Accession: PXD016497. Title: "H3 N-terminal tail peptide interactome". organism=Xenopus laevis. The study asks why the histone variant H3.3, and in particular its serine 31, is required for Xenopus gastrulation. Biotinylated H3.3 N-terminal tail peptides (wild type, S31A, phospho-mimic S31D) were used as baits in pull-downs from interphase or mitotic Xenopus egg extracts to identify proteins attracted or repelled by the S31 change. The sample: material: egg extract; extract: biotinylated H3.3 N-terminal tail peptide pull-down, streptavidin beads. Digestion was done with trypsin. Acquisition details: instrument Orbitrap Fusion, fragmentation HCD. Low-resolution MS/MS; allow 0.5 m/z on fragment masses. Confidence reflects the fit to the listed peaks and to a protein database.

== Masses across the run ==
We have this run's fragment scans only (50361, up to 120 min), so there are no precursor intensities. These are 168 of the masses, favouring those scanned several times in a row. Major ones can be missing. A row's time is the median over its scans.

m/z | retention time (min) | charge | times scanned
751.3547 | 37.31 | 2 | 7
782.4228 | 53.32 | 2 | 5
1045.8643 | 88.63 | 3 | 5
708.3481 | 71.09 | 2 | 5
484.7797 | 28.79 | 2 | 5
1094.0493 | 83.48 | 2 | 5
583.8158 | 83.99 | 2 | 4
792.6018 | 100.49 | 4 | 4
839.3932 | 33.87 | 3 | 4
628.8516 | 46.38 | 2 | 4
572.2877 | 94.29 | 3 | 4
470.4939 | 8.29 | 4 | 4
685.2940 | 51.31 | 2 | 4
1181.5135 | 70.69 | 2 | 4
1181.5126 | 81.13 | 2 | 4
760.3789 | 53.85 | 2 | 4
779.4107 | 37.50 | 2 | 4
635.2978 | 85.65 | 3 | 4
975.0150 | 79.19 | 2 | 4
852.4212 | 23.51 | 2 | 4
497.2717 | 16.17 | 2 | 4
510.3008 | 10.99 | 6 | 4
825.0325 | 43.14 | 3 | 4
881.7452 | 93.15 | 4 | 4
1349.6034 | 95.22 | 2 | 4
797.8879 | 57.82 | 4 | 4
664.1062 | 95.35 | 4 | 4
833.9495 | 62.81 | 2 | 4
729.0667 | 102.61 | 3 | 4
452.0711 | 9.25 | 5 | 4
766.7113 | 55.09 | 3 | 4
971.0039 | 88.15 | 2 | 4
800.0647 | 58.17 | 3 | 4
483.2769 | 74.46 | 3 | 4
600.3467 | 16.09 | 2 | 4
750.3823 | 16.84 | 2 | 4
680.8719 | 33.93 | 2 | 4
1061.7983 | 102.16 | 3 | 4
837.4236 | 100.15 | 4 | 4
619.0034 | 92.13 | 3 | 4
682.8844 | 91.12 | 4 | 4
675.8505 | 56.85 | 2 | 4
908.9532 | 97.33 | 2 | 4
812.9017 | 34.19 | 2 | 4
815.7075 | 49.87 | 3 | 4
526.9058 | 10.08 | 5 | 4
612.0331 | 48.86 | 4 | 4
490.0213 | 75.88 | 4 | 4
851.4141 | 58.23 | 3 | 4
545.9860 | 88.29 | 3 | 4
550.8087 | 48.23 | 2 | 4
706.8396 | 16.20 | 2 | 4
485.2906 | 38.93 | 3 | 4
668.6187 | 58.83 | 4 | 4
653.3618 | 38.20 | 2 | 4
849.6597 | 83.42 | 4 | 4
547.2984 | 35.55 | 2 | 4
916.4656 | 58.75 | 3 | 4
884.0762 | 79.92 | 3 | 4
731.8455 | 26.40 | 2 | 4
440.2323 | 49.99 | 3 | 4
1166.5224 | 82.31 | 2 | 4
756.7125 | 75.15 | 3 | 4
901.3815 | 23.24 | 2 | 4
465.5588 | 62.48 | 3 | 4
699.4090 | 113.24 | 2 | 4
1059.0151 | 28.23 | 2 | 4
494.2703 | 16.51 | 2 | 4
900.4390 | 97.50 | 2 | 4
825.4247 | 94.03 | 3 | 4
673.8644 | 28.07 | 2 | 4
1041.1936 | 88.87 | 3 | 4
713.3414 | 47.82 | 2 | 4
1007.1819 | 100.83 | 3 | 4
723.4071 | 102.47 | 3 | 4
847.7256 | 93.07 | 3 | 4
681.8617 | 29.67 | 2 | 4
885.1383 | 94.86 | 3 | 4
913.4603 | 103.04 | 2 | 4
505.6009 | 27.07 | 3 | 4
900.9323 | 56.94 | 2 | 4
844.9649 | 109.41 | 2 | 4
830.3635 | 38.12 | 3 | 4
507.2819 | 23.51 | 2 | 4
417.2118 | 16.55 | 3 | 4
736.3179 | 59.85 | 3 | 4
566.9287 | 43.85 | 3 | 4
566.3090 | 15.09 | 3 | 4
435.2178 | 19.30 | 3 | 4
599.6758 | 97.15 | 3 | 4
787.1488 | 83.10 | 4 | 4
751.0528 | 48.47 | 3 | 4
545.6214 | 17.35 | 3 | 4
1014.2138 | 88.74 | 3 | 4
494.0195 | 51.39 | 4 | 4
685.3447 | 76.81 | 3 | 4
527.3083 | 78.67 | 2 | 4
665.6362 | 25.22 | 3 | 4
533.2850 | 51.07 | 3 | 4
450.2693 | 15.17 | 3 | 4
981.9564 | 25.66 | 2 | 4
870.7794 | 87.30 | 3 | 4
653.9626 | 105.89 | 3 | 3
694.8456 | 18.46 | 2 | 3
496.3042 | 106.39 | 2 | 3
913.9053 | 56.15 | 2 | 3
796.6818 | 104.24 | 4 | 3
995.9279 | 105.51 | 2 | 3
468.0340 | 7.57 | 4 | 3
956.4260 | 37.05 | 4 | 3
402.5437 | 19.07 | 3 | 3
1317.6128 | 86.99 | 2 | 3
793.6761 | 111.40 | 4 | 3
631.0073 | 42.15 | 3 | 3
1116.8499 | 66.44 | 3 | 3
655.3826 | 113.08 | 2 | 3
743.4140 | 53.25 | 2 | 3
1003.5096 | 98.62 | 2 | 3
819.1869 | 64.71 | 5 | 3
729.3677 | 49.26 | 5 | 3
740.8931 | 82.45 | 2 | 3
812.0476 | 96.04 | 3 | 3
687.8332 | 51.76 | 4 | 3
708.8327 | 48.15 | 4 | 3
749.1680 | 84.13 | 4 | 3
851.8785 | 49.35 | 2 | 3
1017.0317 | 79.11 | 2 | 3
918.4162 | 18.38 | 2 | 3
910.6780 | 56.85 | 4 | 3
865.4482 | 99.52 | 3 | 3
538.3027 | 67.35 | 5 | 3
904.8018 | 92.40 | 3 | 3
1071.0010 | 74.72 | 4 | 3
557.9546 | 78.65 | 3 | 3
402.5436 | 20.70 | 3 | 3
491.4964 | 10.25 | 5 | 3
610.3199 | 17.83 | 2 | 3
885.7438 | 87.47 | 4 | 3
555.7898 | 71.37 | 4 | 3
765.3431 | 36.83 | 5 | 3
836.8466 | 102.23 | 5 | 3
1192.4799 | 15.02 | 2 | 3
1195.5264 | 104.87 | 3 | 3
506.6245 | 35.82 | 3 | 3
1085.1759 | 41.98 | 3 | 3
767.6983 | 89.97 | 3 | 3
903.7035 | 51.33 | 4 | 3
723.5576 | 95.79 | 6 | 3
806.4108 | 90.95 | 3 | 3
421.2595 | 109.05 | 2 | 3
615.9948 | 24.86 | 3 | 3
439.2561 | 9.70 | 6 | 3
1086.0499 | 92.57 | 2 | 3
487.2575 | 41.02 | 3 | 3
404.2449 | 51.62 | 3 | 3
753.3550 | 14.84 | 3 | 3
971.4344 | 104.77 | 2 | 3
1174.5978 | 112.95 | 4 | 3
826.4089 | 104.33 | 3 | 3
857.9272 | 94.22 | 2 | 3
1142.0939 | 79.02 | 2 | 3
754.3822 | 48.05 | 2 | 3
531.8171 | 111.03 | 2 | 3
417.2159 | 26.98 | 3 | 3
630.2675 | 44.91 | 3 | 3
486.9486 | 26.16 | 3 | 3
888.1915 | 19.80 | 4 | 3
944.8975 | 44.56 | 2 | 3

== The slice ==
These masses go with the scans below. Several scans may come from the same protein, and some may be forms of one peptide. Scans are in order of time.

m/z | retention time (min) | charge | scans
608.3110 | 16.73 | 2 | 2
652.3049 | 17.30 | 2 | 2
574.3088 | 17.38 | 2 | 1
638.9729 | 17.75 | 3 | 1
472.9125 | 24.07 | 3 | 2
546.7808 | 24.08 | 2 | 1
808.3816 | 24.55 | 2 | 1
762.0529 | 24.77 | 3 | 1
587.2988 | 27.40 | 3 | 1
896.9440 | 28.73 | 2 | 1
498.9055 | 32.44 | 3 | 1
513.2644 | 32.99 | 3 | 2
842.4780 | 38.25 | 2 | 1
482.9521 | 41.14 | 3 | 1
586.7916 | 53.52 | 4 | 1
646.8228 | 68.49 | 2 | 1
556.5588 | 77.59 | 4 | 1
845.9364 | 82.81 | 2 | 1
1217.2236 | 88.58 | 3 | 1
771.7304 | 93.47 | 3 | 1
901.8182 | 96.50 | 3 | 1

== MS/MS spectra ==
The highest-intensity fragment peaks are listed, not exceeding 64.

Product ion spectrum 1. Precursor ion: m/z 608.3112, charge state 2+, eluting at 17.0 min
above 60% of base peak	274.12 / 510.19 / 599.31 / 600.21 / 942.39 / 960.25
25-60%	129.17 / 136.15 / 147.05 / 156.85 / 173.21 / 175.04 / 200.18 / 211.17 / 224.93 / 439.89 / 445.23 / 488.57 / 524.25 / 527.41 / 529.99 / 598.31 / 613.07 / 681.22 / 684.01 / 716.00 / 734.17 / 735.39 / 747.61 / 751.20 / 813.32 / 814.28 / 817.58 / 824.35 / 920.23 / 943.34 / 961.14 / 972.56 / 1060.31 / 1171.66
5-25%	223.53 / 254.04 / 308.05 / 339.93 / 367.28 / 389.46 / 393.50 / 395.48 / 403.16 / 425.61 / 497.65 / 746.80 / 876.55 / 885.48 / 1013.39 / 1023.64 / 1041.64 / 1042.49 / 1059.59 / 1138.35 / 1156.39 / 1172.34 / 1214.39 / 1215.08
What each peak is:
  599.31 parent-H2O 2+
  274.12 y2
  960.25 y8
  942.39 b8
  129.17 a1
  175.04 y1
  961.14 y8 isotope
  813.32 b7
  734.17 y6
  403.16 y3
  1059.59 y9
  1013.39 a9
Possible peptides:
* RVPEAMEEVR | 0.99
Protein: Glyoxylate reductase/hydroxypyruvate reductase (LOC398508, Q6NTT1)

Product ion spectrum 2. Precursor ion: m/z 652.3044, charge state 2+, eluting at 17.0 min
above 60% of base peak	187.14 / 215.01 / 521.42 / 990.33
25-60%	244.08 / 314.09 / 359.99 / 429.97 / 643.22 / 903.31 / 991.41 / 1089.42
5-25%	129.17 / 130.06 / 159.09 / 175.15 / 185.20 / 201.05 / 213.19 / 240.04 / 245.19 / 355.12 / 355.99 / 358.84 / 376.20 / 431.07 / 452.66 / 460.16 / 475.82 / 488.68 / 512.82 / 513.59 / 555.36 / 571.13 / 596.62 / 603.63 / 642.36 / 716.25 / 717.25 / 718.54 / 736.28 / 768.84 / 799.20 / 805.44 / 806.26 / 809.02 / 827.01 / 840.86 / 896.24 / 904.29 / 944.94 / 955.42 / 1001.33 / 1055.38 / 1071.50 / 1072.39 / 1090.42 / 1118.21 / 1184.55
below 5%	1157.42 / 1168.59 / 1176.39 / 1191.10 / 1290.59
What each peak is:
  187.14 a2
  990.33 y9
  215.01 b2
  991.41 y9 isotope
  244.08 y2
  903.31 y8
  643.22 parent-H2O 2+
  314.09 b3
  1089.42 y10
  904.29 y8 isotope
  1090.42 y10 isotope
  355.12 y3-H2O
  460.16 y4
  717.25 y6
  716.25 b7
  1157.42 b11
Possible peptides:
* DVVSGEEQSEPK | 0.99
Protein: a variant or close relative of DNA ligase 1 (lig1, P51892)

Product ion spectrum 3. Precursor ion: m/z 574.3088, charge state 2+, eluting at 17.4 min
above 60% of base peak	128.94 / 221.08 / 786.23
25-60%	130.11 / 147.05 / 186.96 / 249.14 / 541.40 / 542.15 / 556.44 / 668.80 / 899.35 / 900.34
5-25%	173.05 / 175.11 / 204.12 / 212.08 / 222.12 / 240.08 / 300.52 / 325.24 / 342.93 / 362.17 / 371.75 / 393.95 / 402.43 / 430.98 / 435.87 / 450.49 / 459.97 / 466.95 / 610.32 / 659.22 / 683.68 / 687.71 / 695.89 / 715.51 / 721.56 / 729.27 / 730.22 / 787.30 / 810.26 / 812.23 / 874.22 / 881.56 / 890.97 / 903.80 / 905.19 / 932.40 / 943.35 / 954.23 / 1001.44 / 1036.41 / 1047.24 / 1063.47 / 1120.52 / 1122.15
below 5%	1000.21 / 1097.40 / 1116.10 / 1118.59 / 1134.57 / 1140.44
What each peak is:
  221.08 a2
  128.94 y1-H2O
  786.23 y8
  899.35 y9
  249.14 b2
  147.05 y1
  787.30 y8 isotope
  450.49 y9 2+
  362.17 y4 or b3
  393.95 y8 2+ or b7 2+
  204.12 y2
  1001.44 b10
Possible peptides:
* TFLTSHVSAGK | 0.99
Protein: Cell division control protein (Xcdc6, Q6NRZ9)

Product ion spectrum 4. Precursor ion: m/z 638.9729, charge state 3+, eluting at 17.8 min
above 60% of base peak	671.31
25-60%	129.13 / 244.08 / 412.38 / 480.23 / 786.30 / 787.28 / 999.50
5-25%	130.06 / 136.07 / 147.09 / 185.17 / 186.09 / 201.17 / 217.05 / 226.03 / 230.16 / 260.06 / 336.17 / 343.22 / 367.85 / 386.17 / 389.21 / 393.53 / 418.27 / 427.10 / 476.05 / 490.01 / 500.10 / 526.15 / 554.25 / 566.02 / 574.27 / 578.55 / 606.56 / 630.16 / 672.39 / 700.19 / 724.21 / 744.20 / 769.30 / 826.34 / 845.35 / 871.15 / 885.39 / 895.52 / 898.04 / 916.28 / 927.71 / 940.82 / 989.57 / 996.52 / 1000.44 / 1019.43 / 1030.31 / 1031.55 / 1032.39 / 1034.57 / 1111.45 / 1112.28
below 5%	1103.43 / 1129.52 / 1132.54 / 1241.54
What each peak is:
  671.31 y6
  786.30 y7
  999.50 y9
  1030.31 b10
  574.27 y5
  147.09 y1
  885.39 y8
  672.39 y6 isotope
  500.10 b5 or y9 2+
  554.25 b6-NH3
  700.19 b7
  769.30 b8-H2O or y7-NH3
  260.06 y2
  336.17 y6 2+
  916.28 b9
  1000.44 y9 isotope
  389.21 y3
  386.17 b4
  1129.52 b11
Possible peptides:
* AGKENAESENVDPNAELK | 0.99
Protein: a variant or close relative of Protein B4 (b4, P15308)

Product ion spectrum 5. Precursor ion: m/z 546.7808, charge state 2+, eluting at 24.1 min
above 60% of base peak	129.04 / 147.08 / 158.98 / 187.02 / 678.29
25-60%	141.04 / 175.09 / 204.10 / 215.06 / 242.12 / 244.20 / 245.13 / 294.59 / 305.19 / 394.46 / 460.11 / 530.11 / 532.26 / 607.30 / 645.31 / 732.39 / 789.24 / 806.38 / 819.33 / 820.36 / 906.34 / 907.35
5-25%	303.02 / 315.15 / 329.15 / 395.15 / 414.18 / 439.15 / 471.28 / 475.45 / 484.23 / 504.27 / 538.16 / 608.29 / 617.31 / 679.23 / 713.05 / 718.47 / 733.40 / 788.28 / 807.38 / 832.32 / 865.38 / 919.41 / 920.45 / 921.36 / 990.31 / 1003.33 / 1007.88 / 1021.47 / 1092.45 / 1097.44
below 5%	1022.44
What each peak is:
  187.02 b2
  129.04 y1-H2O
  158.98 a2
  147.08 y1
  732.39 y7
  532.26 y5
  906.34 y9
  305.19 y3
  204.10 y2
  645.31 y6
  819.33 y8
  733.40 y7 isotope
  788.28 b8
  1021.47 y10
  1003.33 y10-H2O
  1022.44 y10 isotope
Possible peptides:
* ADSSSLNLTGK | 0.99
Protein: a variant or close relative of Vesicle-fusing ATPase (nsf.L, A0A8J1LQF9)

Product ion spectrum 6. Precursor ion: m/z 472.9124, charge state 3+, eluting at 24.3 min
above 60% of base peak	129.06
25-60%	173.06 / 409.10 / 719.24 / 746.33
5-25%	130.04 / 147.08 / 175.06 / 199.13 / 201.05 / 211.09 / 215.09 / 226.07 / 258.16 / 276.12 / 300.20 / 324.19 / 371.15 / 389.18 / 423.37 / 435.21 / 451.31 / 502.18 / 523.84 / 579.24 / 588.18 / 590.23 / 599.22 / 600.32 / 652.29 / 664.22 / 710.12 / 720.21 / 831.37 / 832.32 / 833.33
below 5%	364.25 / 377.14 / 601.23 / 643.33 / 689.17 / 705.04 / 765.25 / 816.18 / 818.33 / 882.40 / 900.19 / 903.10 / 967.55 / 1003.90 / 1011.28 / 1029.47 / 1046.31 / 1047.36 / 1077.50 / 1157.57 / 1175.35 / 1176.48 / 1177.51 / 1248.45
What each peak is: no assignments
Possible peptides: unassigned

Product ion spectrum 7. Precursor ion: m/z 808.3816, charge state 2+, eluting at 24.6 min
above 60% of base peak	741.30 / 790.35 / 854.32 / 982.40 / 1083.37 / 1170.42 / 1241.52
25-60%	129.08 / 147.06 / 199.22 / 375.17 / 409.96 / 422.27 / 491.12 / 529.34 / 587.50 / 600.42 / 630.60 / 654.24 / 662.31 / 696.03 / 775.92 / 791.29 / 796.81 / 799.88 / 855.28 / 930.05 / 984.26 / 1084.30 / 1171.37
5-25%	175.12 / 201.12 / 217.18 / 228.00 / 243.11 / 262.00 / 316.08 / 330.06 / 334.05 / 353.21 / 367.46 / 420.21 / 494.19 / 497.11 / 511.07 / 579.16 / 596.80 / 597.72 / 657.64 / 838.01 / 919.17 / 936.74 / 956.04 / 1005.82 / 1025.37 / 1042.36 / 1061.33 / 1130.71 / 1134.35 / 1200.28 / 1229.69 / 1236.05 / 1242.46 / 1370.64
What each peak is:
  854.32 y8
  1170.42 y11
  741.30 y7
  1083.37 y10
  1241.52 y12
  982.40 y9
  1084.30 y10 isotope
  1171.37 y11 isotope
  654.24 y6
  855.28 y8 isotope
  491.12 y5
  375.17 b4
  420.21 y4
  228.00 b3-H2O
  1242.46 y12 isotope
  175.12 y1
  316.08 y3-NH3
  1370.64 y13
Possible peptides:
* ASSEASTQLSYASTGR | 0.99
Protein: Exocyst complex component Sec8 (LOC779032, Q52KN6)

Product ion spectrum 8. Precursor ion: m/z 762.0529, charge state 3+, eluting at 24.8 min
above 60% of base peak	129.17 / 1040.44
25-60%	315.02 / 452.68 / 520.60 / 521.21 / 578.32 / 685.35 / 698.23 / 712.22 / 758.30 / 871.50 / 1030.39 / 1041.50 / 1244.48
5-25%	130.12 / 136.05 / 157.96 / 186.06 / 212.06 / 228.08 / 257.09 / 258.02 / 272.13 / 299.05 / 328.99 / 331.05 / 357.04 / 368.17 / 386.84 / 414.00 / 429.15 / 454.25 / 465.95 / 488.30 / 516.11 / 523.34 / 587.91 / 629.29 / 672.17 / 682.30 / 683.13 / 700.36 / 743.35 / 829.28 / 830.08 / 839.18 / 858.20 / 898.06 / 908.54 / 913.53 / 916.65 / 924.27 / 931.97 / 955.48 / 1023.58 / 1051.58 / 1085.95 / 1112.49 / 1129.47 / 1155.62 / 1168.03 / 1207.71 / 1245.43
Relative to scan 4, this peptide measures about 369.24 Da heavier. Recurring here: that scan's b7, b10 and b11. Shifted by that mass, divided by the ion's charge: that scan's y2 to 629.29 (y5 here), y3 to 758.30 (y6 here), y6 to 1040.44 (y9 here), y6 2+ to 520.60 (y9 2+ here), y7 to 1155.62 (y10 here).
What each peak is:
  1040.44 y9
  129.17 b3 2+ or b2
  520.60 y9 2+
  1041.50 y9 isotope
  1244.48 b12
  685.35 y12 2+
  1030.39 b10
  758.30 y6
  578.32 y10 2+
  516.11 y4 or b10 2+
  829.28 y7
  1155.62 y10
  629.29 y5
  683.13 b7-NH3
  700.36 b7
  257.09 b3
  682.30 b7-H2O
  1023.58 y9-NH3
  1245.43 b12 isotope
  368.17 b4-H2O
  1129.47 b11
Possible peptides:
* AGKENAESENVDPNAELKLQK | 0.99
Protein: a variant or close relative of Protein B4 (b4, P15308)

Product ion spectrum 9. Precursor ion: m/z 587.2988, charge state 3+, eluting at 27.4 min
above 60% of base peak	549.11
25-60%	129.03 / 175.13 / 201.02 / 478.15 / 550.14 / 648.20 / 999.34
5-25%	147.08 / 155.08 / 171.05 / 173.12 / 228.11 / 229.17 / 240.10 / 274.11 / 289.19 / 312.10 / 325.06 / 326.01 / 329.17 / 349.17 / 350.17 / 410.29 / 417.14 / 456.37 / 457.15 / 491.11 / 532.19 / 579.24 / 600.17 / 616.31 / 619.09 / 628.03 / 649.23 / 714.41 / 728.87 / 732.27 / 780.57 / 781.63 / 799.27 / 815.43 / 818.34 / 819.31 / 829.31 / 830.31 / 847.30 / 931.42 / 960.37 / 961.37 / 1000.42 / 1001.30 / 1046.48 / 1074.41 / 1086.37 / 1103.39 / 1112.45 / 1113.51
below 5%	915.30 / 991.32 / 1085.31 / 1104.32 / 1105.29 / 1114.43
What each peak is:
  549.11 y5
  648.20 y6
  478.15 y4
  550.14 y5 isotope
  175.13 y1
  201.02 b2
  999.34 b10
  349.17 y3
  649.23 y6 isotope
  818.34 y8
  780.57 y15 2+
  616.31 y12 2+
  1112.45 b11
  532.19 y5-NH3
  1000.42 b10 isotope
  1113.51 b11 isotope
  829.31 b8
  819.31 y8 isotope
  931.42 y9
  491.11 b10-H2O 2+ or y14-H2O 3+
  350.17 y3 isotope
  1046.48 y10
  329.17 b6 2+
  1103.39 y11
  830.31 b8 isotope
  1086.37 y11-NH3
  1104.32 y11 isotope
Possible peptides:
* AEAQEKGDLGLVAESSR | 0.99
Protein: DNA ligase 1 (lig1, P51892)

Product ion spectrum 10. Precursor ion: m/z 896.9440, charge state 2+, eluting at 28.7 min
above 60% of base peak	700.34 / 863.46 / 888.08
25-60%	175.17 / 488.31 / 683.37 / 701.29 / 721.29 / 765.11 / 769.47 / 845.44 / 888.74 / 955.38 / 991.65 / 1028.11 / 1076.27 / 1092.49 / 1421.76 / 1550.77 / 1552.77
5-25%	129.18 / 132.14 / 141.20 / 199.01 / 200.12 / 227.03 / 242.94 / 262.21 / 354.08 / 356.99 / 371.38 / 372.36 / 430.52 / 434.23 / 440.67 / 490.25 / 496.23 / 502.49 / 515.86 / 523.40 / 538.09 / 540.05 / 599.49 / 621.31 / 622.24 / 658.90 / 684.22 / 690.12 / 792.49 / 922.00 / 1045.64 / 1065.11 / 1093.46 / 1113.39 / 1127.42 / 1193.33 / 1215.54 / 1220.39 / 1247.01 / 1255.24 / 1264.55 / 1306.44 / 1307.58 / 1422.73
What each peak is:
  700.34 y6
  863.46 y7
  888.08 parent-H2O 2+
  488.31 y4
  888.74 parent-NH3 2+
  991.65 y8
  1092.49 y9
  1550.77 y13
  1421.76 y12
  175.17 y1
  683.37 y6-NH3 or b6-H2O
  496.23 y8 2+
  262.21 y2
  1422.73 y12 isotope
  354.08 b3-H2O
Possible peptides:
* NQENNTTKYPDIISR | 0.99
Protein: DNA ligase 1 (lig1, P51892)

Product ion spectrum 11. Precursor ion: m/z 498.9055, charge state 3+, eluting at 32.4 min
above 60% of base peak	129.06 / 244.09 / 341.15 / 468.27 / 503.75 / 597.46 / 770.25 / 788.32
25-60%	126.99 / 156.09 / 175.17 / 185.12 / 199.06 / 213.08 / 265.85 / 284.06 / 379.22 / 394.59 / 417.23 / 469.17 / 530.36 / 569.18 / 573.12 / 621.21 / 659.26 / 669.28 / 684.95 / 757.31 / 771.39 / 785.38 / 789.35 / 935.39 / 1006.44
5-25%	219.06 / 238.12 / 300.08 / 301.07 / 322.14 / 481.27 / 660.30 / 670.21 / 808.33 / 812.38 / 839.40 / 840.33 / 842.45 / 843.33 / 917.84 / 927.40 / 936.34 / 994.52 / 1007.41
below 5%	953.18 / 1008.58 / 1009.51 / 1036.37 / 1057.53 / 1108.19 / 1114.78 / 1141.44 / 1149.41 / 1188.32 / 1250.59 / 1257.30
What each peak is:
  503.75 y8 2+
  468.27 y7 2+
  788.32 y6
  659.26 y5
  175.17 y1
  417.23 y3
  394.59 y6 2+
  569.18 y9 2+
  530.36 y4
  935.39 y7
  789.35 y6 isotope
  265.85 y4 2+
  284.06 b3-NH3
  1006.44 y8
  301.07 b3
  660.30 y5 isotope
  936.34 y7 isotope
  1007.41 y8 isotope
Possible peptides:
* GNEGMAFEELKNR | 0.99
Protein: Replication protein A 32 kDa subunit-A (rpa2-a, Q6IP18) (or a close relative)

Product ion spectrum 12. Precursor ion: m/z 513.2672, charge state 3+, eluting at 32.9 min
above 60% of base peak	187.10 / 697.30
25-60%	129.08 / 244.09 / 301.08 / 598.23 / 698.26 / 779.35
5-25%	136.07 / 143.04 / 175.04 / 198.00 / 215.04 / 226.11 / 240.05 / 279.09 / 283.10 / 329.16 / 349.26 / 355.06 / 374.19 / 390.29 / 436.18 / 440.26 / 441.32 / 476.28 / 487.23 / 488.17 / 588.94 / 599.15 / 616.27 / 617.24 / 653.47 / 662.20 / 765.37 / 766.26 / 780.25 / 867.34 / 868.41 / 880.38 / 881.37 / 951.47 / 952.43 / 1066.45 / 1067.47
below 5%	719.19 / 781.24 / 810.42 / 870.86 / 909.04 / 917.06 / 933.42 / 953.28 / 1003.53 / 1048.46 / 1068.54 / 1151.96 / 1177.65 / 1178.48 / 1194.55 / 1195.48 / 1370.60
What each peak is:
  187.10 a2
  244.09 y4 2+
  598.23 y10 2+
  779.35 y6
  215.04 b2
  653.47 y11-H2O 2+
  175.04 y1
  487.23 y4
  616.27 y5
  1066.45 y9
  880.38 y7
  588.94 y10-H2O 2+
  374.19 y3
  662.20 y11 2+
  136.07 imm. Y
  951.47 y8
  1067.47 y9 isotope
  780.25 y6 isotope
  390.29 y6 2+
  476.28 y8 2+
  488.17 y4 isotope
  952.43 y8 isotope
  719.19 y12 2+
  1194.55 y10
  1195.48 y10 isotope
Possible peptides:
* TLEQDATYEIAKR | 0.99
Protein: DNA ligase 1 (lig1, P51892)

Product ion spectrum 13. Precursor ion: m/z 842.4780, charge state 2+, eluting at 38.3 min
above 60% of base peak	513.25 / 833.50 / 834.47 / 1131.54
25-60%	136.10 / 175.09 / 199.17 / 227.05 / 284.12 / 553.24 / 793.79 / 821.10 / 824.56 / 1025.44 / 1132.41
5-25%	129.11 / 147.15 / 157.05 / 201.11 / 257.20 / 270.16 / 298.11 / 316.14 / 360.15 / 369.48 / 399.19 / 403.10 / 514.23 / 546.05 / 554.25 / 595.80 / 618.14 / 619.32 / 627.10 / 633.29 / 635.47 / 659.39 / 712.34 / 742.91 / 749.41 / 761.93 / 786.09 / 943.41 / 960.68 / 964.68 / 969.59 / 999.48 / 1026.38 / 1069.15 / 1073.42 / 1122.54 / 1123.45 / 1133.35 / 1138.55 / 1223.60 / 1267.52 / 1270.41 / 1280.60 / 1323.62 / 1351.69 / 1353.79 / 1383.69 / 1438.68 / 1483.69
What each peak is:
  1131.54 y12
  833.50 parent-H2O 2+
  1132.41 y12 isotope
  553.24 b5
  175.09 y1
  284.12 b3
  157.05 y1-H2O
  1351.69 b14
  554.25 b5 isotope
  1280.60 b13
  1223.60 b12
  633.29 y7 or b6-NH3
  964.68 b9
  316.14 y3-NH3
  1122.54 b11
  1383.69 y14-NH3
Possible peptides:
* GILIRPLNSSATGATGR | 0.98
Protein: Protein B4 (b4, P15308)

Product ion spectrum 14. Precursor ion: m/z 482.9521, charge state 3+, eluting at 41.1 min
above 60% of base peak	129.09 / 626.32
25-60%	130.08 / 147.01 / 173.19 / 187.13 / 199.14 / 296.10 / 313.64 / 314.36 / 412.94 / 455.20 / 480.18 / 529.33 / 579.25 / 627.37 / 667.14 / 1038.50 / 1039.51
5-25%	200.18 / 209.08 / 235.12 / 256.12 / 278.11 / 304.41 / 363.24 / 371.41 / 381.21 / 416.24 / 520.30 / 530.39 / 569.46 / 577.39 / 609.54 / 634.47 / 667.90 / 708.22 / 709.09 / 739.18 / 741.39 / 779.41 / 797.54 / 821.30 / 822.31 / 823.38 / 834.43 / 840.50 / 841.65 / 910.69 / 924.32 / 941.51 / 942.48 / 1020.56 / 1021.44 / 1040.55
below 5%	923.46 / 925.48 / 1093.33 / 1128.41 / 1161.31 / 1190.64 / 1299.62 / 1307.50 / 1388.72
What each peak is:
  626.32 y5
  129.09 y1-H2O
  313.64 y5 2+
  1038.50 y9
  627.37 y5 isotope
  579.25 y10-H2O 2+ or a6
  173.19 a2
  529.33 y4
  667.14 y12 2+
  147.01 y1
  416.24 y3
  741.39 y6
  840.50 y7
  520.30 y9 2+
  304.41 b6 2+
  941.51 y8
  371.41 y6 2+
  821.30 b8
  942.48 y8 isotope
  841.65 y7 isotope
  1020.56 y9-H2O
  923.46 y8-H2O
Possible peptides:
* LSAHPTVDPLRLK | 0.99
Protein: Protein B4 (b4, P15308)

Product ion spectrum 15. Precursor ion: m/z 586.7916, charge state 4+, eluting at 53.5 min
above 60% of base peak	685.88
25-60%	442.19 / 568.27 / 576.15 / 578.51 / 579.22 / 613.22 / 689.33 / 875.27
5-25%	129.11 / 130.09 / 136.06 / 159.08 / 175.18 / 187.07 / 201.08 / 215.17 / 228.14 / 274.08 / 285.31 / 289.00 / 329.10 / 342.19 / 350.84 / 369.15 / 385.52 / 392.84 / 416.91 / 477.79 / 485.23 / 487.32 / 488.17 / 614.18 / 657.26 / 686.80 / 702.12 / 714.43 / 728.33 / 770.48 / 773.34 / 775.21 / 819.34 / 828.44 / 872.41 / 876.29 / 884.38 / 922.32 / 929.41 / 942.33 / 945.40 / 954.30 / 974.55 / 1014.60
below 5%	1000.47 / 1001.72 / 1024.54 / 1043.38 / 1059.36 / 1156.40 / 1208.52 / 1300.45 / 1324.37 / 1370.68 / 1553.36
What each peak is:
  685.88 b12 2+
  875.27 y8
  579.22 b10 2+
  576.15 y5
  442.19 b7 2+
  689.33 y6
  129.11 y1-H2O
  477.79 b8 2+
  657.26 b5
  828.44 b15 2+
  385.52 b6 2+
  329.10 b5 2+
  876.29 y8 isotope
  770.48 b6
  819.34 b15-H2O 2+
  954.30 b8
  974.55 y9
  1156.40 b10
  1024.54 b9-NH3
  1370.68 b12
Possible peptides:
* M(+15.99)REHSLLASDVDVGELAQETK | 0.98
Protein: Vesicle-fusing ATPase (nsf.L, A0A8J1LQF9)

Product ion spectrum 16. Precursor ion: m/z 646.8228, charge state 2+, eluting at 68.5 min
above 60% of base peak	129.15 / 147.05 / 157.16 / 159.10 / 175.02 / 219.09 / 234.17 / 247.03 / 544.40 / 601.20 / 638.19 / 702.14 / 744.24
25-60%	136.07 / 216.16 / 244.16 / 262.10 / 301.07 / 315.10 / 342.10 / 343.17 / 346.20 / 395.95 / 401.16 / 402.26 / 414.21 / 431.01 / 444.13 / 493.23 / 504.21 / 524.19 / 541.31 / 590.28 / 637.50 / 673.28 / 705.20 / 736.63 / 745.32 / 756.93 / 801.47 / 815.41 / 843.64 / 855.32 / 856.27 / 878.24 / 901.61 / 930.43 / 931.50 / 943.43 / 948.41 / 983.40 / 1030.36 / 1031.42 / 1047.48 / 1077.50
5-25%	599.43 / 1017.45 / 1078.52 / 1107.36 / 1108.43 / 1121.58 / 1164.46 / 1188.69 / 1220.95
What each peak is:
  744.24 y7
  638.19 parent-H2O 2+
  159.10 imm. W
  157.16 y1-H2O
  175.02 y1
  544.40 y5
  1077.50 y9
  930.43 y8
  673.28 y6
  745.32 y7 isotope
  216.16 b2
  931.50 y8 isotope
  431.01 y4
  1047.48 b9
  346.20 b3-NH3
  1078.52 y9 isotope
  1164.46 y10
Possible peptides:
* QSFWAELNAAR | 0.99
Protein: Serine/threonine-protein kinase mos (mos, P12965)

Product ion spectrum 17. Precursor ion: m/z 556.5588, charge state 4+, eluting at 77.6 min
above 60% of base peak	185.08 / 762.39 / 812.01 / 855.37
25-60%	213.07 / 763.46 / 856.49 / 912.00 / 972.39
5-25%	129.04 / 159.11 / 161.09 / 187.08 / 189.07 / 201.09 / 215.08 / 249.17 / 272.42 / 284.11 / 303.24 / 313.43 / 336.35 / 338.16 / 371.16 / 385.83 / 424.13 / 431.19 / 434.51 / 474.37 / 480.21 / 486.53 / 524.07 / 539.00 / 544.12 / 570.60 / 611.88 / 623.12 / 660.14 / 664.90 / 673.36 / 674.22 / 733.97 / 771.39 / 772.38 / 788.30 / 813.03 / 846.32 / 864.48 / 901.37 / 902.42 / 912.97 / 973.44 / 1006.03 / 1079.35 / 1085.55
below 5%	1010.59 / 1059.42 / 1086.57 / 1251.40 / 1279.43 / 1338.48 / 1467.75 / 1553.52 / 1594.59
What each peak is:
  762.39 y13 2+
  855.37 y15 2+
  185.08 a2
  812.01 y14 2+
  912.00 y16 2+
  972.39 y8
  213.07 b2
  901.37 y7
  788.30 y6
  973.44 y8 isotope
  570.60 y15 3+
  201.09 b4 2+
  771.39 y6-NH3
  846.32 y15-H2O 2+
  431.19 y3
  544.12 y4
  733.97 y12 2+
  673.36 y5
  660.14 y11 2+
  303.24 y2
  611.88 y10 2+
  674.22 y5 isotope
  486.53 y8 2+
  1006.03 y18 2+
  1085.55 y9
  1086.57 y9 isotope
  1251.40 b12
Possible peptides:
* VISTLSVGFD(-18.01)HLALDEIKQR | 0.90
Protein: Glyoxylate reductase/hydroxypyruvate reductase (LOC398508, Q6NTT1)

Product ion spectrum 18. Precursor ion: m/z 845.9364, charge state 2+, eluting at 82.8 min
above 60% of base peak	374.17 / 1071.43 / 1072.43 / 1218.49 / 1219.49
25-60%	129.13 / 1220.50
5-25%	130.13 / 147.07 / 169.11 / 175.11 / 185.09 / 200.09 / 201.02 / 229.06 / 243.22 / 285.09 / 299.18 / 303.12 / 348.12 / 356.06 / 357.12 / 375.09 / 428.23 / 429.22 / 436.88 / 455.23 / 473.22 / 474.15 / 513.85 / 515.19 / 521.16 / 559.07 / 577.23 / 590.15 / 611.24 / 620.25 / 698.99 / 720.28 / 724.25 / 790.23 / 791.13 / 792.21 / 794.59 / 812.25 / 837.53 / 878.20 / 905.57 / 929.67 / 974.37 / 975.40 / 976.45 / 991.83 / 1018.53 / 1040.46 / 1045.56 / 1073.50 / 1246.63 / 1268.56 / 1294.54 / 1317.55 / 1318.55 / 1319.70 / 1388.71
What each peak is:
  1071.43 y11
  1218.49 y12
  374.17 b4
  1072.43 y11 isotope
  129.13 y1-H2O
  303.12 b3
  455.23 b5-H2O
  348.12 y4
  473.22 b5
  1317.55 y13
  1318.55 y13 isotope
  175.11 b2
  790.23 y8
  1388.71 y14
  357.12 b4-NH3
  285.09 b3-H2O
  375.09 b4 isotope
  620.25 b6
  356.06 b4-H2O
  147.07 y1 or a2
  974.37 y10
  243.22 y3-H2O
  590.15 y6
Possible peptides:
* SSQAVFPAIAEEISGGK | 0.99
Protein: Cell division control protein (Xcdc6, Q6NRZ9)

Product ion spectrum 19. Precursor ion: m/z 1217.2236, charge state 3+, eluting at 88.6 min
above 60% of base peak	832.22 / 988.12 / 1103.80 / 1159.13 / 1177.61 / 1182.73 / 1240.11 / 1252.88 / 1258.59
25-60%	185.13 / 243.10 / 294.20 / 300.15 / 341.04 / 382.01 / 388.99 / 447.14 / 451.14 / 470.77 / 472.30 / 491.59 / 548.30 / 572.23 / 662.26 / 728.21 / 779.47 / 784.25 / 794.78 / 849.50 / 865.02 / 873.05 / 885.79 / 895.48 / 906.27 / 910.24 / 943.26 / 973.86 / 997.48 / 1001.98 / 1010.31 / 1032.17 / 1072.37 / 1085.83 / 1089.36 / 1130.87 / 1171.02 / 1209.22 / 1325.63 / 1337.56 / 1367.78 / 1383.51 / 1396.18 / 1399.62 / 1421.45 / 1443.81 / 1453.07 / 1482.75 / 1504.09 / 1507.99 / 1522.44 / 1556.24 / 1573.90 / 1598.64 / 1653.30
What each peak is: no assignments
Possible peptides: no peptide assigned

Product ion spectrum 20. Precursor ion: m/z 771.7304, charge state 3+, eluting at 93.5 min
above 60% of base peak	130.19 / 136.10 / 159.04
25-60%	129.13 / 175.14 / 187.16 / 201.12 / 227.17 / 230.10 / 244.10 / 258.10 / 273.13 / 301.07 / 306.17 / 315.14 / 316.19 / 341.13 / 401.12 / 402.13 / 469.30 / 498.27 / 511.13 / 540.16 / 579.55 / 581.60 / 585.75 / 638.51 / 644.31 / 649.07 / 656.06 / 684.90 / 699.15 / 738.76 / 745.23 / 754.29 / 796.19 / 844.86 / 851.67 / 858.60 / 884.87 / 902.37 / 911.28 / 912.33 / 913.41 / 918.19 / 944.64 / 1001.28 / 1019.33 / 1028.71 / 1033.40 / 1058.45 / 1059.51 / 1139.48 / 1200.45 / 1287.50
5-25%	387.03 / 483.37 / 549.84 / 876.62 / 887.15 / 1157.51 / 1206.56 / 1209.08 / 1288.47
What each peak is:
  136.10 imm. Y
  159.04 imm. W
  1028.71 y19 2+
  902.37 y7
  258.10 b2
  644.31 y11 2+
  1058.45 y9
  315.14 b3
  129.13 y1-H2O
  579.55 y10 2+
  230.10 a2
  912.33 b17 2+
  911.28 b9-NH3
  1139.48 b11-NH3 or y10-H2O
  1001.28 y8
  1033.40 b19 2+
  638.51 y5
  1157.51 y10
Possible peptides:
* WAGLSIGQDVEVGVYTFDKTK | 0.99
Protein: Vesicle-fusing ATPase (nsf.L, A0A8J1LQF9)

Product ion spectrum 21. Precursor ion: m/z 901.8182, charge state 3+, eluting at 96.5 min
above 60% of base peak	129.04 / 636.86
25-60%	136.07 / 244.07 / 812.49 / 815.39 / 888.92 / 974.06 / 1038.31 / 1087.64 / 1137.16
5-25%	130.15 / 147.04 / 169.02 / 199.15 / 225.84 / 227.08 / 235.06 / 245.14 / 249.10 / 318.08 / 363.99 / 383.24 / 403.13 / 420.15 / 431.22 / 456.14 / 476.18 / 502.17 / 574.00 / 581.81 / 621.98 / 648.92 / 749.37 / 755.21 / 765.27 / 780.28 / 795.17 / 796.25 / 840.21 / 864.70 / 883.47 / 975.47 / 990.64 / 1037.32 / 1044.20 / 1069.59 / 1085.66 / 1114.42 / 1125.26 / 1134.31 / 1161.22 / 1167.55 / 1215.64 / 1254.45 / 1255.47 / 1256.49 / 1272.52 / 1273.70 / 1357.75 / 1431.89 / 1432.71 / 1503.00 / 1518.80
What each peak is:
  636.86 y12 2+
  129.04 y1-H2O
  1038.31 y19 2+
  815.39 y23 3+
  974.06 y18 2+
  1087.64 y20 2+
  1137.16 y21 2+
  318.08 b3
  796.25 y22 3+
  147.04 y1
  1272.52 y12
  990.64 b18-H2O 2+
  1273.70 y12 isotope
  1167.55 b11-H2O
  975.47 y9
  403.13 a4
  1114.42 b10
  795.17 y15 2+
  1518.80 y14
  502.17 y5-H2O or a5
  431.22 b4
Possible peptides:
* LFGLVVKDIEAMDPSILRGEQSTGK | 0.99
Protein: Vesicle-fusing ATPase (nsf.L, A0A8J1LQF9)

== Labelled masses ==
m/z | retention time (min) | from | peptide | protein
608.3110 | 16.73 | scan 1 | RVPEAMEEVR | Glyoxylate reductase/hydroxypyruvate reductase (Q6NTT1)
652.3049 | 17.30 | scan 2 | DVVSGEEQSEPK | a variant or close relative of lig1
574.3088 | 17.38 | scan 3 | TFLTSHVSAGK | Xcdc6
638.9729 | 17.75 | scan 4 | AGKENAESENVDPNAELK | a variant or close relative of b4
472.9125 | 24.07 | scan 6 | unlabelled | -
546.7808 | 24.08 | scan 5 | ADSSSLNLTGK | a variant or close relative of nsf.L
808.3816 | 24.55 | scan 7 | ASSEASTQLSYASTGR | Exocyst complex component Sec8 (Q52KN6)
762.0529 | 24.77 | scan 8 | AGKENAESENVDPNAELKLQK | a variant or close relative of b4
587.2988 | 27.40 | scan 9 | AEAQEKGDLGLVAESSR | lig1
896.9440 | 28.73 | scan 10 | NQENNTTKYPDIISR | lig1
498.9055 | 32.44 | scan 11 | GNEGMAFEELKNR | rpa2-a (or a close relative)
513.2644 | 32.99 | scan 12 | TLEQDATYEIAKR | lig1
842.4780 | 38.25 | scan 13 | GILIRPLNSSATGATGR | b4
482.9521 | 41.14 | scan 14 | LSAHPTVDPLRLK | b4
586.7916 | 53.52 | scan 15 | M(+15.99)REHSLLASDVDVGELAQETK | nsf.L
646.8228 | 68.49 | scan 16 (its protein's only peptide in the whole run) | QSFWAELNAAR | mos (rests on one peptide)
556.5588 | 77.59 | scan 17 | VISTLSVGFD(-18.01)HLALDEIKQR | Glyoxylate reductase/hydroxypyruvate reductase (Q6NTT1)
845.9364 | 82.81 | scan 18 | SSQAVFPAIAEEISGGK | Xcdc6
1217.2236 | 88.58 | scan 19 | unlabelled | -
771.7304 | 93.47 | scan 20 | WAGLSIGQDVEVGVYTFDKTK | nsf.L
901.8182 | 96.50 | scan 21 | LFGLVVKDIEAMDPSILRGEQSTGK | nsf.L

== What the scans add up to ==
- Scans 1 and 17: 2 peptides of Glyoxylate reductase/hydroxypyruvate reductase (LOC398508, Q6NTT1). These scans cover residues 92-111 and 140-149 of its 343 residues.
- Scans 2, 9, 10 and 12: 4 peptides of DNA ligase 1 (lig1, P51892) or of its close relatives.
- Scans 3 and 18: 2 peptides of Cell division control protein (Xcdc6, Q6NRZ9). These scans cover residues 178-188 and 232-248 of its 554 residues.
- Scans 4, 8, 13 and 14: 4 peptides of Protein B4 (b4, P15308) or of its close relatives.
- Scans 5, 15, 20 and 21: 4 peptides of Vesicle-fusing ATPase (nsf.L, A0A8J1LQF9) or of its close relatives.